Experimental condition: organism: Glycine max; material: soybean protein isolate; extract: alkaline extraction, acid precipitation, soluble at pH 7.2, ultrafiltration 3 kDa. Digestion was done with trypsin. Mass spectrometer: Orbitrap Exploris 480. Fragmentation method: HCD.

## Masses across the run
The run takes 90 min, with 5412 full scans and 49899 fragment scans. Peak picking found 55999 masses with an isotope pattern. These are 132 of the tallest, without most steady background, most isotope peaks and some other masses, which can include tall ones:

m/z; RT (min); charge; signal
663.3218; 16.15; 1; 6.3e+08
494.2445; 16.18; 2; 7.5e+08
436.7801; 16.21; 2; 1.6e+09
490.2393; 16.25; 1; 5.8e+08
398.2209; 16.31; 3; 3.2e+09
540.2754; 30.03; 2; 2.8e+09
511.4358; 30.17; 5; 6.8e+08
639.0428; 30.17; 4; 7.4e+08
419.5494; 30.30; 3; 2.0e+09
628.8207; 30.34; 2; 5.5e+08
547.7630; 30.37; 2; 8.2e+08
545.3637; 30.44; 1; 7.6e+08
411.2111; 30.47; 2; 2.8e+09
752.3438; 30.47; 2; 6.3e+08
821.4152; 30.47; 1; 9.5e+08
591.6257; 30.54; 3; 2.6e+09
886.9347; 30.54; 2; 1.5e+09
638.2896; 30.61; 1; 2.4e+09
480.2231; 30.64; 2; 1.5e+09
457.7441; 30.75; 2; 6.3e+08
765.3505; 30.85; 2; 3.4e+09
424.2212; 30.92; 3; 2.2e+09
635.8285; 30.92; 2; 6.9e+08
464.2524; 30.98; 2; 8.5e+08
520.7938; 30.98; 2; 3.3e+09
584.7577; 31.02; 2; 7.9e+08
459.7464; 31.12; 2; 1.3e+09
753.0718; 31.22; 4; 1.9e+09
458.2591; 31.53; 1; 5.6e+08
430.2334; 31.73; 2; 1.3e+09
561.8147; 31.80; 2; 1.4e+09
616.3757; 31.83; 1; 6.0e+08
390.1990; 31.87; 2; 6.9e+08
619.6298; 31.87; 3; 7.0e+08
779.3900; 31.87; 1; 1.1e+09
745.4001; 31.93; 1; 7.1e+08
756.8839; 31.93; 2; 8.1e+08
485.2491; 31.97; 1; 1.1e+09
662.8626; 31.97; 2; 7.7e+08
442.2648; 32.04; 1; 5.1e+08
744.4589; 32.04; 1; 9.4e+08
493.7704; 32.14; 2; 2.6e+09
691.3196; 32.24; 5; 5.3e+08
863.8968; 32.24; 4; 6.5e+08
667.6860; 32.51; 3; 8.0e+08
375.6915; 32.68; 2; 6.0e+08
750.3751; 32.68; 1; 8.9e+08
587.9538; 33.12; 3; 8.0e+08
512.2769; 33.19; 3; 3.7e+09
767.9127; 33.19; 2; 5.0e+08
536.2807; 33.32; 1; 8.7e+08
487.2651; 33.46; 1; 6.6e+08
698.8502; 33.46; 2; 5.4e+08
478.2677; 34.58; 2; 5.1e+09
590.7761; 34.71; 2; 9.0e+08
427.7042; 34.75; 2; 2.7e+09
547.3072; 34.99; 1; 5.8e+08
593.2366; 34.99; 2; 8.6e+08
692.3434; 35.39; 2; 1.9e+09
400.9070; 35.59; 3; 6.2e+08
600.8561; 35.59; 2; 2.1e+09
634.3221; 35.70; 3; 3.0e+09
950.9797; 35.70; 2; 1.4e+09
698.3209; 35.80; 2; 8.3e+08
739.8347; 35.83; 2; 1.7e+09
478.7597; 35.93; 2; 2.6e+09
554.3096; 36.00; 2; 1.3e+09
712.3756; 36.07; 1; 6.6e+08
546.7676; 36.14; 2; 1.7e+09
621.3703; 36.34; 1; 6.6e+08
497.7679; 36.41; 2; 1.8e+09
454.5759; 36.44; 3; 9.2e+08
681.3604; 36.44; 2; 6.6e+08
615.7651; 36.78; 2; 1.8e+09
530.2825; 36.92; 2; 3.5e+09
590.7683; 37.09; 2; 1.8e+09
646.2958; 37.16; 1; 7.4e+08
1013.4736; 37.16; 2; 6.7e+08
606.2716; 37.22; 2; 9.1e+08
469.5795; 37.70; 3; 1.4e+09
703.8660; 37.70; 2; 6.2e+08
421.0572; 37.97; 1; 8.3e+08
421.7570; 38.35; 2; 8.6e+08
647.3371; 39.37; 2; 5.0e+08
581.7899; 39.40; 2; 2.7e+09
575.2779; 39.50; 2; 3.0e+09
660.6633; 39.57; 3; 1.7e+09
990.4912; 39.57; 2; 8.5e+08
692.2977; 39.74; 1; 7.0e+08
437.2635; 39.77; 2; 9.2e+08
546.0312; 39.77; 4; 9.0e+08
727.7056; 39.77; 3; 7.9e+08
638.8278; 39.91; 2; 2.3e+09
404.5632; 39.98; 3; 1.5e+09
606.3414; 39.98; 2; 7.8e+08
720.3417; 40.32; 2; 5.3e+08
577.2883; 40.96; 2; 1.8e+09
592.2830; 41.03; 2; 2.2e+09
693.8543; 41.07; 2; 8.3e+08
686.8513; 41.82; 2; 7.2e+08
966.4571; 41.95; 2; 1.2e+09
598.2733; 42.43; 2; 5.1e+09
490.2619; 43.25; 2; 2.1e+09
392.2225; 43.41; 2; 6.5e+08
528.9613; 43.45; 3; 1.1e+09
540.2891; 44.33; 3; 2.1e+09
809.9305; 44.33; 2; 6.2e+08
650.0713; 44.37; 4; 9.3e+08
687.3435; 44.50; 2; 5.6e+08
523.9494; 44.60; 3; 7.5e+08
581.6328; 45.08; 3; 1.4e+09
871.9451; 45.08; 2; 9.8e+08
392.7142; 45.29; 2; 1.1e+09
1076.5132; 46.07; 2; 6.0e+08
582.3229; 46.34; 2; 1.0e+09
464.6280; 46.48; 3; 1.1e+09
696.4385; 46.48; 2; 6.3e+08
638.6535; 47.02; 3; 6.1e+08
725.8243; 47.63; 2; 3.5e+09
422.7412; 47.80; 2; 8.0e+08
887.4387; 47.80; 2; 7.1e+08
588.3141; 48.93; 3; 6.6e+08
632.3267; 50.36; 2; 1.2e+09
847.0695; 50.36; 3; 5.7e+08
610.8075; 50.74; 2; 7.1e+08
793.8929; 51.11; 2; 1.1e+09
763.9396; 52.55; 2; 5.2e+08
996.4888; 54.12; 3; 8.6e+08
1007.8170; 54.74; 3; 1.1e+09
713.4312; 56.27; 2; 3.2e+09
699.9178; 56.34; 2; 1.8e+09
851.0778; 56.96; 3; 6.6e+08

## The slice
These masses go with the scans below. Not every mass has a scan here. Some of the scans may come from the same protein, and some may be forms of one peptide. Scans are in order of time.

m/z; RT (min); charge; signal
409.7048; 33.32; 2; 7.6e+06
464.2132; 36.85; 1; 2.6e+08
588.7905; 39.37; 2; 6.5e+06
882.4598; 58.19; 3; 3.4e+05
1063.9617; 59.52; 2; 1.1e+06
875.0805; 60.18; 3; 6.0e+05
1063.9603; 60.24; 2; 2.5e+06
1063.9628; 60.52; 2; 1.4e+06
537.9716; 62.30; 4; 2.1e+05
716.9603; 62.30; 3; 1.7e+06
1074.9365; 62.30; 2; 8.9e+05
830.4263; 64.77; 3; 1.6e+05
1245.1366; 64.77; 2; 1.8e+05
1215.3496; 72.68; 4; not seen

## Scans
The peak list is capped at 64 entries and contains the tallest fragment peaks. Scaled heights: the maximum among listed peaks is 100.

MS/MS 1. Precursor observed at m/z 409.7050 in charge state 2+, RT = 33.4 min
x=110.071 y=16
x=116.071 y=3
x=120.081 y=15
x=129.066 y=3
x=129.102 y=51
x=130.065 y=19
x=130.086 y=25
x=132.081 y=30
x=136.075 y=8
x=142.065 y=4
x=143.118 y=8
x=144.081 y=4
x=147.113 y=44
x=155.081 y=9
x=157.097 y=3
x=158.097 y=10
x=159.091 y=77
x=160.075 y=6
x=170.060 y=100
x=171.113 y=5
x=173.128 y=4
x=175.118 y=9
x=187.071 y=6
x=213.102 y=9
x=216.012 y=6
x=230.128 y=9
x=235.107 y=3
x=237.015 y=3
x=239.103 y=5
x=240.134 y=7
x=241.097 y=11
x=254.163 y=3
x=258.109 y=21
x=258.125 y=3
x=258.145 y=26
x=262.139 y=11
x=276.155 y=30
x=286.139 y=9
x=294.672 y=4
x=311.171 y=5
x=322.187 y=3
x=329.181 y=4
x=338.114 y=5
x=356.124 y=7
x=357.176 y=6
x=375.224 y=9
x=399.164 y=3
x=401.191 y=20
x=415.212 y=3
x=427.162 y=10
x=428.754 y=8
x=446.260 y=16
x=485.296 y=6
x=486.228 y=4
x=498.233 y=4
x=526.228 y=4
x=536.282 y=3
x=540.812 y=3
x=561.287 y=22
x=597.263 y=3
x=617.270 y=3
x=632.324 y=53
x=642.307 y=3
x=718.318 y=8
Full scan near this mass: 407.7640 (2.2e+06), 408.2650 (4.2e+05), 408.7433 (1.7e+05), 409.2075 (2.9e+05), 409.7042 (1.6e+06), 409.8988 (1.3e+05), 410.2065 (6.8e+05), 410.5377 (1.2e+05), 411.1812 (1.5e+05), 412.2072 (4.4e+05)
Fragment ions: {"y1": 147.113, "y2": 276.155, "y3": 375.224, "y4": 446.260, "y5": 561.287, "y6": 632.324, "b2": 258.125, "y1-H2O": 129.102, "y1-NH3": 130.086, "y2-H2O": 258.145, "a2": 230.128, "prec-NH3++": 401.191, "int(ADA)": 258.109, "int(DAV)": 286.139, "int(ADAV)": 357.176, "immonium W": 159.091}
Best hit: WADAVEK [very strong, 99%]

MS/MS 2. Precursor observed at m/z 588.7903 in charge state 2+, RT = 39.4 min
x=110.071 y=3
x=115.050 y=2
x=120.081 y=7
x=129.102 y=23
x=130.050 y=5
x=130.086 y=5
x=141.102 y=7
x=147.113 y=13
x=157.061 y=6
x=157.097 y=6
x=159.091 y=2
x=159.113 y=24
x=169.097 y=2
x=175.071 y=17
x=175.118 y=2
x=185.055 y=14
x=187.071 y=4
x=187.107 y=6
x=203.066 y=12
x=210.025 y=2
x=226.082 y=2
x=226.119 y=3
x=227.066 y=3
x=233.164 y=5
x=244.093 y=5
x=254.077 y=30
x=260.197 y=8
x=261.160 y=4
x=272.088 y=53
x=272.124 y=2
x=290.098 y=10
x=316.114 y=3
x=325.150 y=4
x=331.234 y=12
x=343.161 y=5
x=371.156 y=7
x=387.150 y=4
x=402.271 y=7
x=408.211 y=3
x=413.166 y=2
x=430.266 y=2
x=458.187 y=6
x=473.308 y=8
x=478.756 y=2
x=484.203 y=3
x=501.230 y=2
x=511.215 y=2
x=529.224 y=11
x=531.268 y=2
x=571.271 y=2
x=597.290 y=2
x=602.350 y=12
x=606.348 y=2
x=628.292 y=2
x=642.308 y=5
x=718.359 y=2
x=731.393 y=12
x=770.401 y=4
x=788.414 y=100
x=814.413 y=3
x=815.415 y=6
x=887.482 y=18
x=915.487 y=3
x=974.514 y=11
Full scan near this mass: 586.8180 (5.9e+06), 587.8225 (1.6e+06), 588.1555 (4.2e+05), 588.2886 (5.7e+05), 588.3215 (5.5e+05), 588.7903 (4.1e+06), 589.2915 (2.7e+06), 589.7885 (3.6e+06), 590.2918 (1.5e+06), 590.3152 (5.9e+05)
Fragment ions: {"y1": 147.113, "y2": 260.197, "y3": 331.234, "y4": 402.271, "y5": 473.308, "y6": 602.350, "y7": 731.393, "y8": 788.414, "y9": 887.482, "y10": 974.514, "b2": 203.066, "b3": 290.098, "y1-H2O": 129.102, "y1-NH3": 130.086, "y8-H2O": 770.401, "y10-H2O++": 478.756, "b2-H2O": 185.055, "b3-H2O": 272.088, "b4-H2O": 371.156, "a2": 175.071, "int(VG)": 157.097, "int(SV-CO)": 159.113, "int(SV-H2O)": 169.097, "int(GE)": 187.071, "int(SV)": 187.107, "int(EAA)": 272.124, "int(GEE)": 316.114, "int(EAAA)": 343.161, "int(GEEA)": 387.150}
Best hit: DSSVGEEAAALK [very strong, 99%]

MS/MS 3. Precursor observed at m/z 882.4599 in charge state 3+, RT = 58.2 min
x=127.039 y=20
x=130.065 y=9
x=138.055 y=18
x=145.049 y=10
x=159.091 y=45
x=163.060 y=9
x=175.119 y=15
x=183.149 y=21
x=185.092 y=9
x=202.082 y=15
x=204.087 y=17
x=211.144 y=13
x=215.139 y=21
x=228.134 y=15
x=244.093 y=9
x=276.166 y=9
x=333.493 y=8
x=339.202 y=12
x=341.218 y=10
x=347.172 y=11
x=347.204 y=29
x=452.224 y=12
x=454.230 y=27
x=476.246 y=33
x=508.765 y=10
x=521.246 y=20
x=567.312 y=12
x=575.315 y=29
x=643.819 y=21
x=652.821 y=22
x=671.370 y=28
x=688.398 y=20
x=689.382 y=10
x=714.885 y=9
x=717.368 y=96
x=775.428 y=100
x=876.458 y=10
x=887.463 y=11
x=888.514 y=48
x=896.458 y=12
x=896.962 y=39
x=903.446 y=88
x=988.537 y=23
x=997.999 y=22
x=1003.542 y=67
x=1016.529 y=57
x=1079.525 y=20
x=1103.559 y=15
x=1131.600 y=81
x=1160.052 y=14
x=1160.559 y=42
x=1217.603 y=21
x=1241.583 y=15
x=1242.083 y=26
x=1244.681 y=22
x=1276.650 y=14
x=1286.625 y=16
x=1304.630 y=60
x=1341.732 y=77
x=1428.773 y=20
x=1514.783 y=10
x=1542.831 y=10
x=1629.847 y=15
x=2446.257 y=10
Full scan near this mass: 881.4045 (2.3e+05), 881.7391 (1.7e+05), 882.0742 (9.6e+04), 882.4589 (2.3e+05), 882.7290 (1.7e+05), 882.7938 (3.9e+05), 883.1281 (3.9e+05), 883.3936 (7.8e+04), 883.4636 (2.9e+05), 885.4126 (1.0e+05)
Fragment ions: {"y1": 175.119, "y2": 276.166, "y3": 347.204, "y4": 476.246, "y5": 575.315, "y6": 688.398, "y7": 775.428, "y8": 888.514, "y9": 1003.542, "y10": 1131.600, "y11": 1244.681, "y12": 1341.732, "y12++": 671.370, "y13": 1428.773, "y13++": 714.885, "y15": 1629.847, "b4": 521.246, "b6": 717.368, "b7": 903.446, "b7++": 452.224, "b8": 1016.529, "b8++": 508.765, "b9": 1103.559, "b10": 1217.603, "b11": 1304.630, "b11++": 652.821, "b13": 1514.783, "b11-H2O": 1286.625, "b11-H2O++": 643.819, "a8": 988.537, "a11": 1276.650, "prec-H2O+++": 876.458, "int(PI-CO)": 183.149, "int(SP)": 185.092, "int(NS)": 202.082, "int(PI)": 211.144, "int(QD)": 244.093, "int(PIQ)": 339.202, "int(PIQD)": 454.230, "int(PIQDI)": 567.312, "immonium W": 159.091}
Best hit: RYNSPVWISNSPIQDISLVEATR [very strong, 99%]

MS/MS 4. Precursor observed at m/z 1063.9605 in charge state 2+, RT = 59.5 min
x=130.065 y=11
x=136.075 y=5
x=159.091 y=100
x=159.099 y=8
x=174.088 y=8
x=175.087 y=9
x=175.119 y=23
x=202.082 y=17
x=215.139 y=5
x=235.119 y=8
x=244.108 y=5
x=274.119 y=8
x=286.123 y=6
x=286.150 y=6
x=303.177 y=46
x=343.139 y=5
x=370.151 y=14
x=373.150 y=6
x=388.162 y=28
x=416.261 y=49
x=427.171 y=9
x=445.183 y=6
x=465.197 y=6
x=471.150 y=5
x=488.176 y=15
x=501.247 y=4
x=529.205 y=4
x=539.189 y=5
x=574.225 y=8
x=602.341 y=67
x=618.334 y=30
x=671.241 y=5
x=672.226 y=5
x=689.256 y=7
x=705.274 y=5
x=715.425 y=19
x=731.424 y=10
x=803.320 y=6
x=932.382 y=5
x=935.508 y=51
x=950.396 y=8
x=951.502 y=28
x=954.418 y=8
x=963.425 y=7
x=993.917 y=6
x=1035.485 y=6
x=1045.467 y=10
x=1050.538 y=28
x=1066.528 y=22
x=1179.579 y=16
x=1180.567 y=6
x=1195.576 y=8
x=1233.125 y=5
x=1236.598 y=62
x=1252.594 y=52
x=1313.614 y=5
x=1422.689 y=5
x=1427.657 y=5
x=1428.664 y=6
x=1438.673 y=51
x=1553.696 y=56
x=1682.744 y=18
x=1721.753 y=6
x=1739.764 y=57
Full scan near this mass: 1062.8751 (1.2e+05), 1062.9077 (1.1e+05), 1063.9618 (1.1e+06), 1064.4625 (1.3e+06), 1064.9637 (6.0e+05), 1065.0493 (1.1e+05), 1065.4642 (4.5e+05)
Fragment ions: {"y1": 175.119, "y2": 303.177, "y3": 416.261, "y4": 602.341, "y5": 715.425, "y7": 935.508, "y8": 1050.538, "y9": 1179.579, "y10": 1236.598, "y11": 1438.673, "y12": 1553.696, "y13": 1682.744, "y14": 1739.764, "y15++": 963.425, "b2": 202.082, "b3": 388.162, "b4": 445.183, "b5": 574.225, "b6": 689.256, "y2-NH3": 286.150, "y14-H2O": 1721.753, "y15-H2O++": 954.418, "b3-H2O": 370.151, "b4-H2O": 427.171, "b6-H2O": 671.241, "b6-NH3": 672.226, "a2": 174.088, "int(WG)": 244.108, "int(SW)": 274.119, "int(WGE)": 373.150, "int(WGED)": 488.176, "immonium Y": 136.075, "immonium W": 159.091}
Best hit: NSWGEDW(+15.99)GEDGYIWIQR [moderate, 70%]

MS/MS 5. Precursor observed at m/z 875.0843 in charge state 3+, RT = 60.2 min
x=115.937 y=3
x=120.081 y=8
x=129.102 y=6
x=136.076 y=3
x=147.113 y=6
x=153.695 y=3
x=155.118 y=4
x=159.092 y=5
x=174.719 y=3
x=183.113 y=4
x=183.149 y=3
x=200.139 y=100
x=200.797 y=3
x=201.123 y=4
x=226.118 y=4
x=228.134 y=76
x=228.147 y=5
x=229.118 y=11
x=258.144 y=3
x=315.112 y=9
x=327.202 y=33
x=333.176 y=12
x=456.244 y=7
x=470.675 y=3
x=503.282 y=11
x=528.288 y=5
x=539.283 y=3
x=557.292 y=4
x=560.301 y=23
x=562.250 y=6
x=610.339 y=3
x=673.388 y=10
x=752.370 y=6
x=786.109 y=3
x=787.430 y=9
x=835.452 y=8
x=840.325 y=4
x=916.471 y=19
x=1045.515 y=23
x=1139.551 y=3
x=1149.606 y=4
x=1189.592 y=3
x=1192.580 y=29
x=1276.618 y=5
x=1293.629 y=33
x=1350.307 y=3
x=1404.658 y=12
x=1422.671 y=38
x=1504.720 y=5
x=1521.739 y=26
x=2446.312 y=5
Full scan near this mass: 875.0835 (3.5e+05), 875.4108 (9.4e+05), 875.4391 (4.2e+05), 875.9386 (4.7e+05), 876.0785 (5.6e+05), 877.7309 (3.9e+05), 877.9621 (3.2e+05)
Fragment ions: nothing assigned
Best hit: no reliable match

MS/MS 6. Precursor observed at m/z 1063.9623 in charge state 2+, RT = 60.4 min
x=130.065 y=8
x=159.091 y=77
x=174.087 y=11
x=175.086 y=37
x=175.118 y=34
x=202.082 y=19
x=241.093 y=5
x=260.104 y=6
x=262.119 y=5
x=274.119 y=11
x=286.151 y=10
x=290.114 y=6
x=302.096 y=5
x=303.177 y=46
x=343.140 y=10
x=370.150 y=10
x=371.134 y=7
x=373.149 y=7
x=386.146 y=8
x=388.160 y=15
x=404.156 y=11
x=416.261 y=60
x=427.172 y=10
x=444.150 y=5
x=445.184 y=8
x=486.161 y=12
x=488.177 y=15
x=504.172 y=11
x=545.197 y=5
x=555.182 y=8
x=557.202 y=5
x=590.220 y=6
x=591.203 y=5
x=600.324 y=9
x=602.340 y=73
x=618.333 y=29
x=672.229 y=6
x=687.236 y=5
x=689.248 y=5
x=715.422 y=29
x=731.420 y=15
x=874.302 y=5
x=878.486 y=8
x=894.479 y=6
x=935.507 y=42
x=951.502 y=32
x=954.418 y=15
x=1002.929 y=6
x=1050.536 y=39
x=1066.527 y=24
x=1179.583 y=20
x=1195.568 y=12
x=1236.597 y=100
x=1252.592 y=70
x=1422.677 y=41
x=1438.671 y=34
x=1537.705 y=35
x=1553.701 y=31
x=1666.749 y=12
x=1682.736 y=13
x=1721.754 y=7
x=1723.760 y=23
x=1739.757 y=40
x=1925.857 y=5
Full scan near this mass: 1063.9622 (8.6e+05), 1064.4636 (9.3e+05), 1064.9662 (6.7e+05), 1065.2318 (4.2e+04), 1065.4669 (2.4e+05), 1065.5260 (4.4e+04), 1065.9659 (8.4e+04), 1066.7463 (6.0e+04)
Fragment ions: {"y1": 175.118, "y2": 303.177, "y3": 416.261, "y4": 602.340, "y5": 715.422, "y6": 878.486, "y7": 935.507, "y8": 1050.536, "y9": 1179.583, "y10": 1236.597, "y11": 1438.671, "y12": 1553.701, "y13": 1682.736, "y14": 1739.757, "y15": 1925.857, "b2": 202.082, "b3": 388.160, "b4": 445.184, "b6": 689.248, "y2-NH3": 286.151, "y14-H2O": 1721.754, "y15-H2O++": 954.418, "b3-H2O": 370.150, "b3-NH3": 371.134, "b4-H2O": 427.172, "b5-NH3": 557.202, "b6-NH3": 672.229, "b7-NH3": 874.302, "a2": 174.087, "int(W(+15.99)G)": 260.104, "int(SW)": 274.119, "int(GED)": 302.096, "int(WGE)": 373.149, "int(WGED)": 488.177, "int(GEDW(+15.99))": 504.172, "immonium W": 159.091}
Best hit: NSWGEDW(+15.99)GEDGYIWIQR [moderate, 70%]

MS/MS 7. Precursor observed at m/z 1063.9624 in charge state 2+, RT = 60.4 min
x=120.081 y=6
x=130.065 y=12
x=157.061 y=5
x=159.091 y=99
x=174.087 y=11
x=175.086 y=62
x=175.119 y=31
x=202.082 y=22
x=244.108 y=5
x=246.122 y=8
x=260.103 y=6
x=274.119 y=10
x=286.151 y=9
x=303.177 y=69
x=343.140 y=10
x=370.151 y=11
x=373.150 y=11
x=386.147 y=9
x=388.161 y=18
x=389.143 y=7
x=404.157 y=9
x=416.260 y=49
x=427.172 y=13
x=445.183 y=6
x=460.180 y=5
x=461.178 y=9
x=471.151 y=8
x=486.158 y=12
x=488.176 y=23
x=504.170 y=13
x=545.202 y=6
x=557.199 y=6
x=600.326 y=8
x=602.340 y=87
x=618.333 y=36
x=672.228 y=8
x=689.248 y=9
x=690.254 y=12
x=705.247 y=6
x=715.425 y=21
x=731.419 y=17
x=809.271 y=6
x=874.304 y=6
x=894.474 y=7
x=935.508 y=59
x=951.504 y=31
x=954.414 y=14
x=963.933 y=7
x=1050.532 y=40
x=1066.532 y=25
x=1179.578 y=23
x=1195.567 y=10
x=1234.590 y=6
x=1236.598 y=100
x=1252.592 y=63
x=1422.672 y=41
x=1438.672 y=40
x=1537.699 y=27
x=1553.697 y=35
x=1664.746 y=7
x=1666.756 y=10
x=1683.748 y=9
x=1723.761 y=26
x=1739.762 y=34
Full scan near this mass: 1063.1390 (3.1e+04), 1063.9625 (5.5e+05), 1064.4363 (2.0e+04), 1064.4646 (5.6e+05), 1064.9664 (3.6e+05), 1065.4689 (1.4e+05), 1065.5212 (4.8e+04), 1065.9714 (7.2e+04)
Fragment ions: {"y1": 175.119, "y2": 303.177, "y3": 416.260, "y4": 602.340, "y5": 715.425, "y7": 935.508, "y8": 1050.532, "y9": 1179.578, "y10": 1236.598, "y11": 1438.672, "y12": 1553.697, "y14": 1739.762, "b2": 202.082, "b3": 388.161, "b4": 445.183, "b6": 689.248, "y2-NH3": 286.151, "y15-H2O++": 954.414, "b3-H2O": 370.151, "b4-H2O": 427.172, "b5-NH3": 557.199, "b6-NH3": 672.228, "b7-NH3": 874.304, "a2": 174.087, "int(WG)": 244.108, "int(SW-CO)": 246.122, "int(W(+15.99)G)": 260.103, "int(SW)": 274.119, "int(WGE)": 373.150, "int(W(+15.99)GE)": 389.143, "int(SWGE)": 460.180, "int(WGED)": 488.176, "int(GEDW(+15.99))": 504.170, "immonium W": 159.091}
Best hit: NSWGEDW(+15.99)GEDGYIWIQR [weak, 60%]; alternatively NSWGEDWGEDGYIW(+15.99)IQR [very weak, 10%]

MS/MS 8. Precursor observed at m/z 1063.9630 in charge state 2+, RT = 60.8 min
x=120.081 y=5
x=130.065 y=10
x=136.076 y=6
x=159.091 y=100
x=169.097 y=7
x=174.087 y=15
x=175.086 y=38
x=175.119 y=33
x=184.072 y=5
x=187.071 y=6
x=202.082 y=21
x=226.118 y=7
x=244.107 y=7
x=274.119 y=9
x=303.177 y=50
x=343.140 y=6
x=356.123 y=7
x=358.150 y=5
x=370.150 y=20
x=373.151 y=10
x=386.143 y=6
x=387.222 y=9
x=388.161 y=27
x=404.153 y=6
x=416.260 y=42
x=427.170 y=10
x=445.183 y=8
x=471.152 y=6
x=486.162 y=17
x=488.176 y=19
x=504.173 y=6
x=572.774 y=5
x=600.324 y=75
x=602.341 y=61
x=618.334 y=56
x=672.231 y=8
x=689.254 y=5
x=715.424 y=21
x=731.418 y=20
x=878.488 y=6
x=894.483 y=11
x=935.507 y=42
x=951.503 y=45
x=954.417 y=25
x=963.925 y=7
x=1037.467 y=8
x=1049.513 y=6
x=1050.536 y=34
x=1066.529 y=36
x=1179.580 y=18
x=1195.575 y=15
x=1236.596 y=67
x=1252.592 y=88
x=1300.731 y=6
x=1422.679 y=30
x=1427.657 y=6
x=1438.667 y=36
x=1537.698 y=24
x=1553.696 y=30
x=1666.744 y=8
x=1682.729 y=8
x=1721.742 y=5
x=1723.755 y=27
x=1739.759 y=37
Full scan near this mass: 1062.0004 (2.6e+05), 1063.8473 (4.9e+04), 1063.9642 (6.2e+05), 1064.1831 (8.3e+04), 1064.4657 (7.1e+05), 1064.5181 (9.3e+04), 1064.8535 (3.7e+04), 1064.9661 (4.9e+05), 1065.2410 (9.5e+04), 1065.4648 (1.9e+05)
Fragment ions: {"y1": 175.119, "y2": 303.177, "y3": 416.260, "y4": 618.334, "y5": 731.418, "y6": 894.483, "y7": 951.503, "y8": 1066.529, "y9": 1195.575, "y10": 1252.592, "y11": 1438.667, "y12": 1553.696, "y13": 1682.729, "y14": 1739.759, "b2": 202.082, "b3": 388.161, "b4": 445.183, "b6": 689.254, "y4-H2O": 600.324, "y14-H2O": 1721.742, "y15-H2O++": 954.417, "b2-H2O": 184.072, "b3-H2O": 370.150, "b4-H2O": 427.170, "b6-NH3": 672.231, "a2": 174.087, "int(GE)": 187.071, "int(WG)": 244.107, "int(SW)": 274.119, "int(WGE)": 373.151, "int(WGED)": 488.176, "immonium Y": 136.076, "immonium W": 159.091}
Best hit: NSWGEDWGEDGYIW(+15.99)IQR [weak, 55%]; alternatively NSWGEDW(+15.99)GEDGYIWIQR [very weak, 15%]

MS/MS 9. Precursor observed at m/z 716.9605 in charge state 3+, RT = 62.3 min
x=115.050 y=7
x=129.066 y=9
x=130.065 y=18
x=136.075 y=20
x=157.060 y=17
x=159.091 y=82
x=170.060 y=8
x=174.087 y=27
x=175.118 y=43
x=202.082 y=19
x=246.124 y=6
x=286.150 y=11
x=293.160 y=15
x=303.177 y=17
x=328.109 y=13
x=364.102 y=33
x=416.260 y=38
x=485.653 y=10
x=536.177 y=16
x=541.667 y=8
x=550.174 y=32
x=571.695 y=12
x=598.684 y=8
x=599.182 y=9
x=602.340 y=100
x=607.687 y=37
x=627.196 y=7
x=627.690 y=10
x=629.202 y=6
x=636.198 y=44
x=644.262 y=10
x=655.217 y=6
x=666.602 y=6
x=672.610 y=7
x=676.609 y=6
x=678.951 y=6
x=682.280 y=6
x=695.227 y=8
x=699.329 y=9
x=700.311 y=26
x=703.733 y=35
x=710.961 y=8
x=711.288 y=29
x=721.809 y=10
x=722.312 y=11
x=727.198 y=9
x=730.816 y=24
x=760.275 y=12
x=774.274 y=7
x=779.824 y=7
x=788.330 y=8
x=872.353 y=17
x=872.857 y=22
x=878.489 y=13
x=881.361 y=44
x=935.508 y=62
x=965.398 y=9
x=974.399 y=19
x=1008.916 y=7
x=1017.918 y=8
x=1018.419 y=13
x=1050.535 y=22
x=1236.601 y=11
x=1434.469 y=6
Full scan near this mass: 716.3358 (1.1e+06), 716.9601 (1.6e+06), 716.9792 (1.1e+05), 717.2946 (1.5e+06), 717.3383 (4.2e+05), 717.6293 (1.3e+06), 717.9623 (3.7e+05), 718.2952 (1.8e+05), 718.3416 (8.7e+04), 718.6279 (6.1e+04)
Fragment ions: {"y1": 175.118, "y2": 303.177, "y3": 416.260, "y4": 602.340, "y6": 878.489, "y7": 935.508, "y8": 1050.535, "y10": 1236.601, "y12++": 788.330, "y14++": 881.361, "y15++": 974.399, "y16++": 1017.918, "y16+++": 678.951, "b2": 202.082, "b6": 727.198, "y2-NH3": 286.150, "y4-NH3++": 293.160, "y14-H2O++": 872.353, "y15-H2O++": 965.398, "y16-H2O++": 1008.916, "a2": 174.087, "prec-H2O+++": 710.961, "prec-NH3+++": 711.288, "immonium Y": 136.075, "immonium W": 159.091, "y14-H2O++ isotope": 872.857, "y16++ isotope": 1018.419}
Best hit: NSWGEDWGEDGYIWIQR with a calcium ion in place of two protons (+37.947 Da) (unlocalised) [strong, 90%]

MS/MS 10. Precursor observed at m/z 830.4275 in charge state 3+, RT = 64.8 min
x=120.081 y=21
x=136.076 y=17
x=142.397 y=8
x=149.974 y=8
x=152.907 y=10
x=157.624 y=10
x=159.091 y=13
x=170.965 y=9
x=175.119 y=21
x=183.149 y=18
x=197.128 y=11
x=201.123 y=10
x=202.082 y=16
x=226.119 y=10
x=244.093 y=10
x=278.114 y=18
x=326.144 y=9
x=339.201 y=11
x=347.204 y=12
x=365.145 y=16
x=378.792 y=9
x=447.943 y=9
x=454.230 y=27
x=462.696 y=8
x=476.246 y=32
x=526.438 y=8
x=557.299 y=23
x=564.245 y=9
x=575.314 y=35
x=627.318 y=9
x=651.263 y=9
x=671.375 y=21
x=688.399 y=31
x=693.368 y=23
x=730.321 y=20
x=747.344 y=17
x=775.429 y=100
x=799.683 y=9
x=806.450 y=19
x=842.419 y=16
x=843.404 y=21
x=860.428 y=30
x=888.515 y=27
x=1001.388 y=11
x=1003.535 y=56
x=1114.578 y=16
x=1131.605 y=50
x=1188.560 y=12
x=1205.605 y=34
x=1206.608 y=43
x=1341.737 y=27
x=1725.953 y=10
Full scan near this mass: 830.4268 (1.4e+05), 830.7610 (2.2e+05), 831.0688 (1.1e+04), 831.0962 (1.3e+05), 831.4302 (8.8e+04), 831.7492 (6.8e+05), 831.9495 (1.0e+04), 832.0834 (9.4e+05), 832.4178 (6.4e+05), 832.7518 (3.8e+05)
Compared with scan 3, the neutral mass is about 156.10 Da lighter. Recurring here: scan 3's y5, y6, y7, y8, y9, y10, y12 and y12++. Shifted by that mass: scan 3's b4 to 365.145 (b3 here), b7 to 747.344 (b6 here), b8 to 860.428 (b7 here).
Fragment ions: {"y1": 175.119, "y3": 347.204, "y4": 476.246, "y5": 575.314, "y6": 688.399, "y7": 775.429, "y8": 888.515, "y9": 1003.535, "y10": 1131.605, "y12": 1341.737, "y12++": 671.375, "b2": 278.114, "b3": 365.145, "b6": 747.344, "b7": 860.428, "y5-H2O": 557.299, "y10-NH3": 1114.578, "b6-NH3": 730.321, "b7-H2O": 842.419, "b7-NH3": 843.404, "int(PV)": 197.128, "int(IS)": 201.123, "int(NS)": 202.082, "int(QD)": 244.093, "int(PIQ)": 339.201, "int(PIQD)": 454.230, "immonium Y": 136.076, "immonium W": 159.091}
Best hit: YNSPVWISNSPIQDISLVEATR [very strong, 99%]

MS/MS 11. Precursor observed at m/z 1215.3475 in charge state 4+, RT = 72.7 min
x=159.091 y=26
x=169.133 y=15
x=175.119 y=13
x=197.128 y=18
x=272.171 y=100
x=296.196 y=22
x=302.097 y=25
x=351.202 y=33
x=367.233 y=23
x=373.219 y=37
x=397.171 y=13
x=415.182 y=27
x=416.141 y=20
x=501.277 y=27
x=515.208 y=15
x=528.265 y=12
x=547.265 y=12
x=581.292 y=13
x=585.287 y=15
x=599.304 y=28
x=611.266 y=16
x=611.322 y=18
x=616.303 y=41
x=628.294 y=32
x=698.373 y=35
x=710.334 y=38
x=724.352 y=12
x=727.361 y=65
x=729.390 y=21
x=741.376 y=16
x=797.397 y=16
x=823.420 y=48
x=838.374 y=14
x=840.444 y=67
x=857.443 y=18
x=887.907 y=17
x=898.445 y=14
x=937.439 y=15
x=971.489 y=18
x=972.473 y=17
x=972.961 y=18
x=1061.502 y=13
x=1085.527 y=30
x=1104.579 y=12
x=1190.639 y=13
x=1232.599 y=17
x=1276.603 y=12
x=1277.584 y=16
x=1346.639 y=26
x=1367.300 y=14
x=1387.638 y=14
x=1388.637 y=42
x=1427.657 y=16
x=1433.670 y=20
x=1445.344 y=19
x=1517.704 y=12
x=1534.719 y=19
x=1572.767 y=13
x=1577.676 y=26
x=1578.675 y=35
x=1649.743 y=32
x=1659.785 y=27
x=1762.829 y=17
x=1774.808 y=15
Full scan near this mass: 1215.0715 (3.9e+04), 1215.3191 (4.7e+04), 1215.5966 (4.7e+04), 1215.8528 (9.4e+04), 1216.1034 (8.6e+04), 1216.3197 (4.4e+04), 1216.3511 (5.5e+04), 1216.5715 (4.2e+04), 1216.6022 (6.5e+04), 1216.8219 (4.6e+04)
Fragment ions: nothing assigned
Best hit: not identified

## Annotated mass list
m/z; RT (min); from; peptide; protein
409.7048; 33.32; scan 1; WADAVEK; Uncharacterized protein (I1JBN4)
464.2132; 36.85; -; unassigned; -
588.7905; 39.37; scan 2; DSSVGEEAAALK; Uncharacterized protein (I1JBN4)
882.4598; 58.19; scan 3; RYNSPVWISNSPIQDISLVEATR; Uncharacterized protein (I1JBN4)
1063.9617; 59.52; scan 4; NSWGEDW(+15.99)GEDGYIWIQR (uncertain); a variant or close relative of P34 probable thiol protease (P22895), if the peptide is right
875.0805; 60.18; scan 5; unassigned; -
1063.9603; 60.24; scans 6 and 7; NSWGEDW(+15.99)GEDGYIWIQR (uncertain); a variant or close relative of P34 probable thiol protease (P22895), if the peptide is right
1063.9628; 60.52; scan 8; NSWGEDWGEDGYIW(+15.99)IQR (uncertain); a variant or close relative of P34 probable thiol protease (P22895), if the peptide is right
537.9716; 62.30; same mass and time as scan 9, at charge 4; NSWGEDWGEDGYIWIQR with a calcium ion in place of two protons (+37.947 Da) (unlocalised); a variant or close relative of P34 probable thiol protease (P22895)
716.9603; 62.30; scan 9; NSWGEDWGEDGYIWIQR and a calcium ion in place of two protons (+37.947 Da), position not fixed by the fragments; a variant or close relative of P34 probable thiol protease (P22895)
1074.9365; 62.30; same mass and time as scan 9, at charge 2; NSWGEDWGEDGYIWIQR, carrying a calcium ion in place of two protons (+37.947 Da) at an undetermined site; a variant or close relative of P34 probable thiol protease (P22895)
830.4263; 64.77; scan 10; YNSPVWISNSPIQDISLVEATR; Uncharacterized protein (I1JBN4)
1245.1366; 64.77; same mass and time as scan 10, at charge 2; YNSPVWISNSPIQDISLVEATR; Uncharacterized protein (I1JBN4)
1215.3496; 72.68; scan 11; unassigned; -

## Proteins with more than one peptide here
- Scans 1, 2, 3 and 10: 4 peptides of Uncharacterized protein (LOC100305993, I1JBN4). These scans cover residues 62-84, 167-178 and 186-192 of its 234 residues.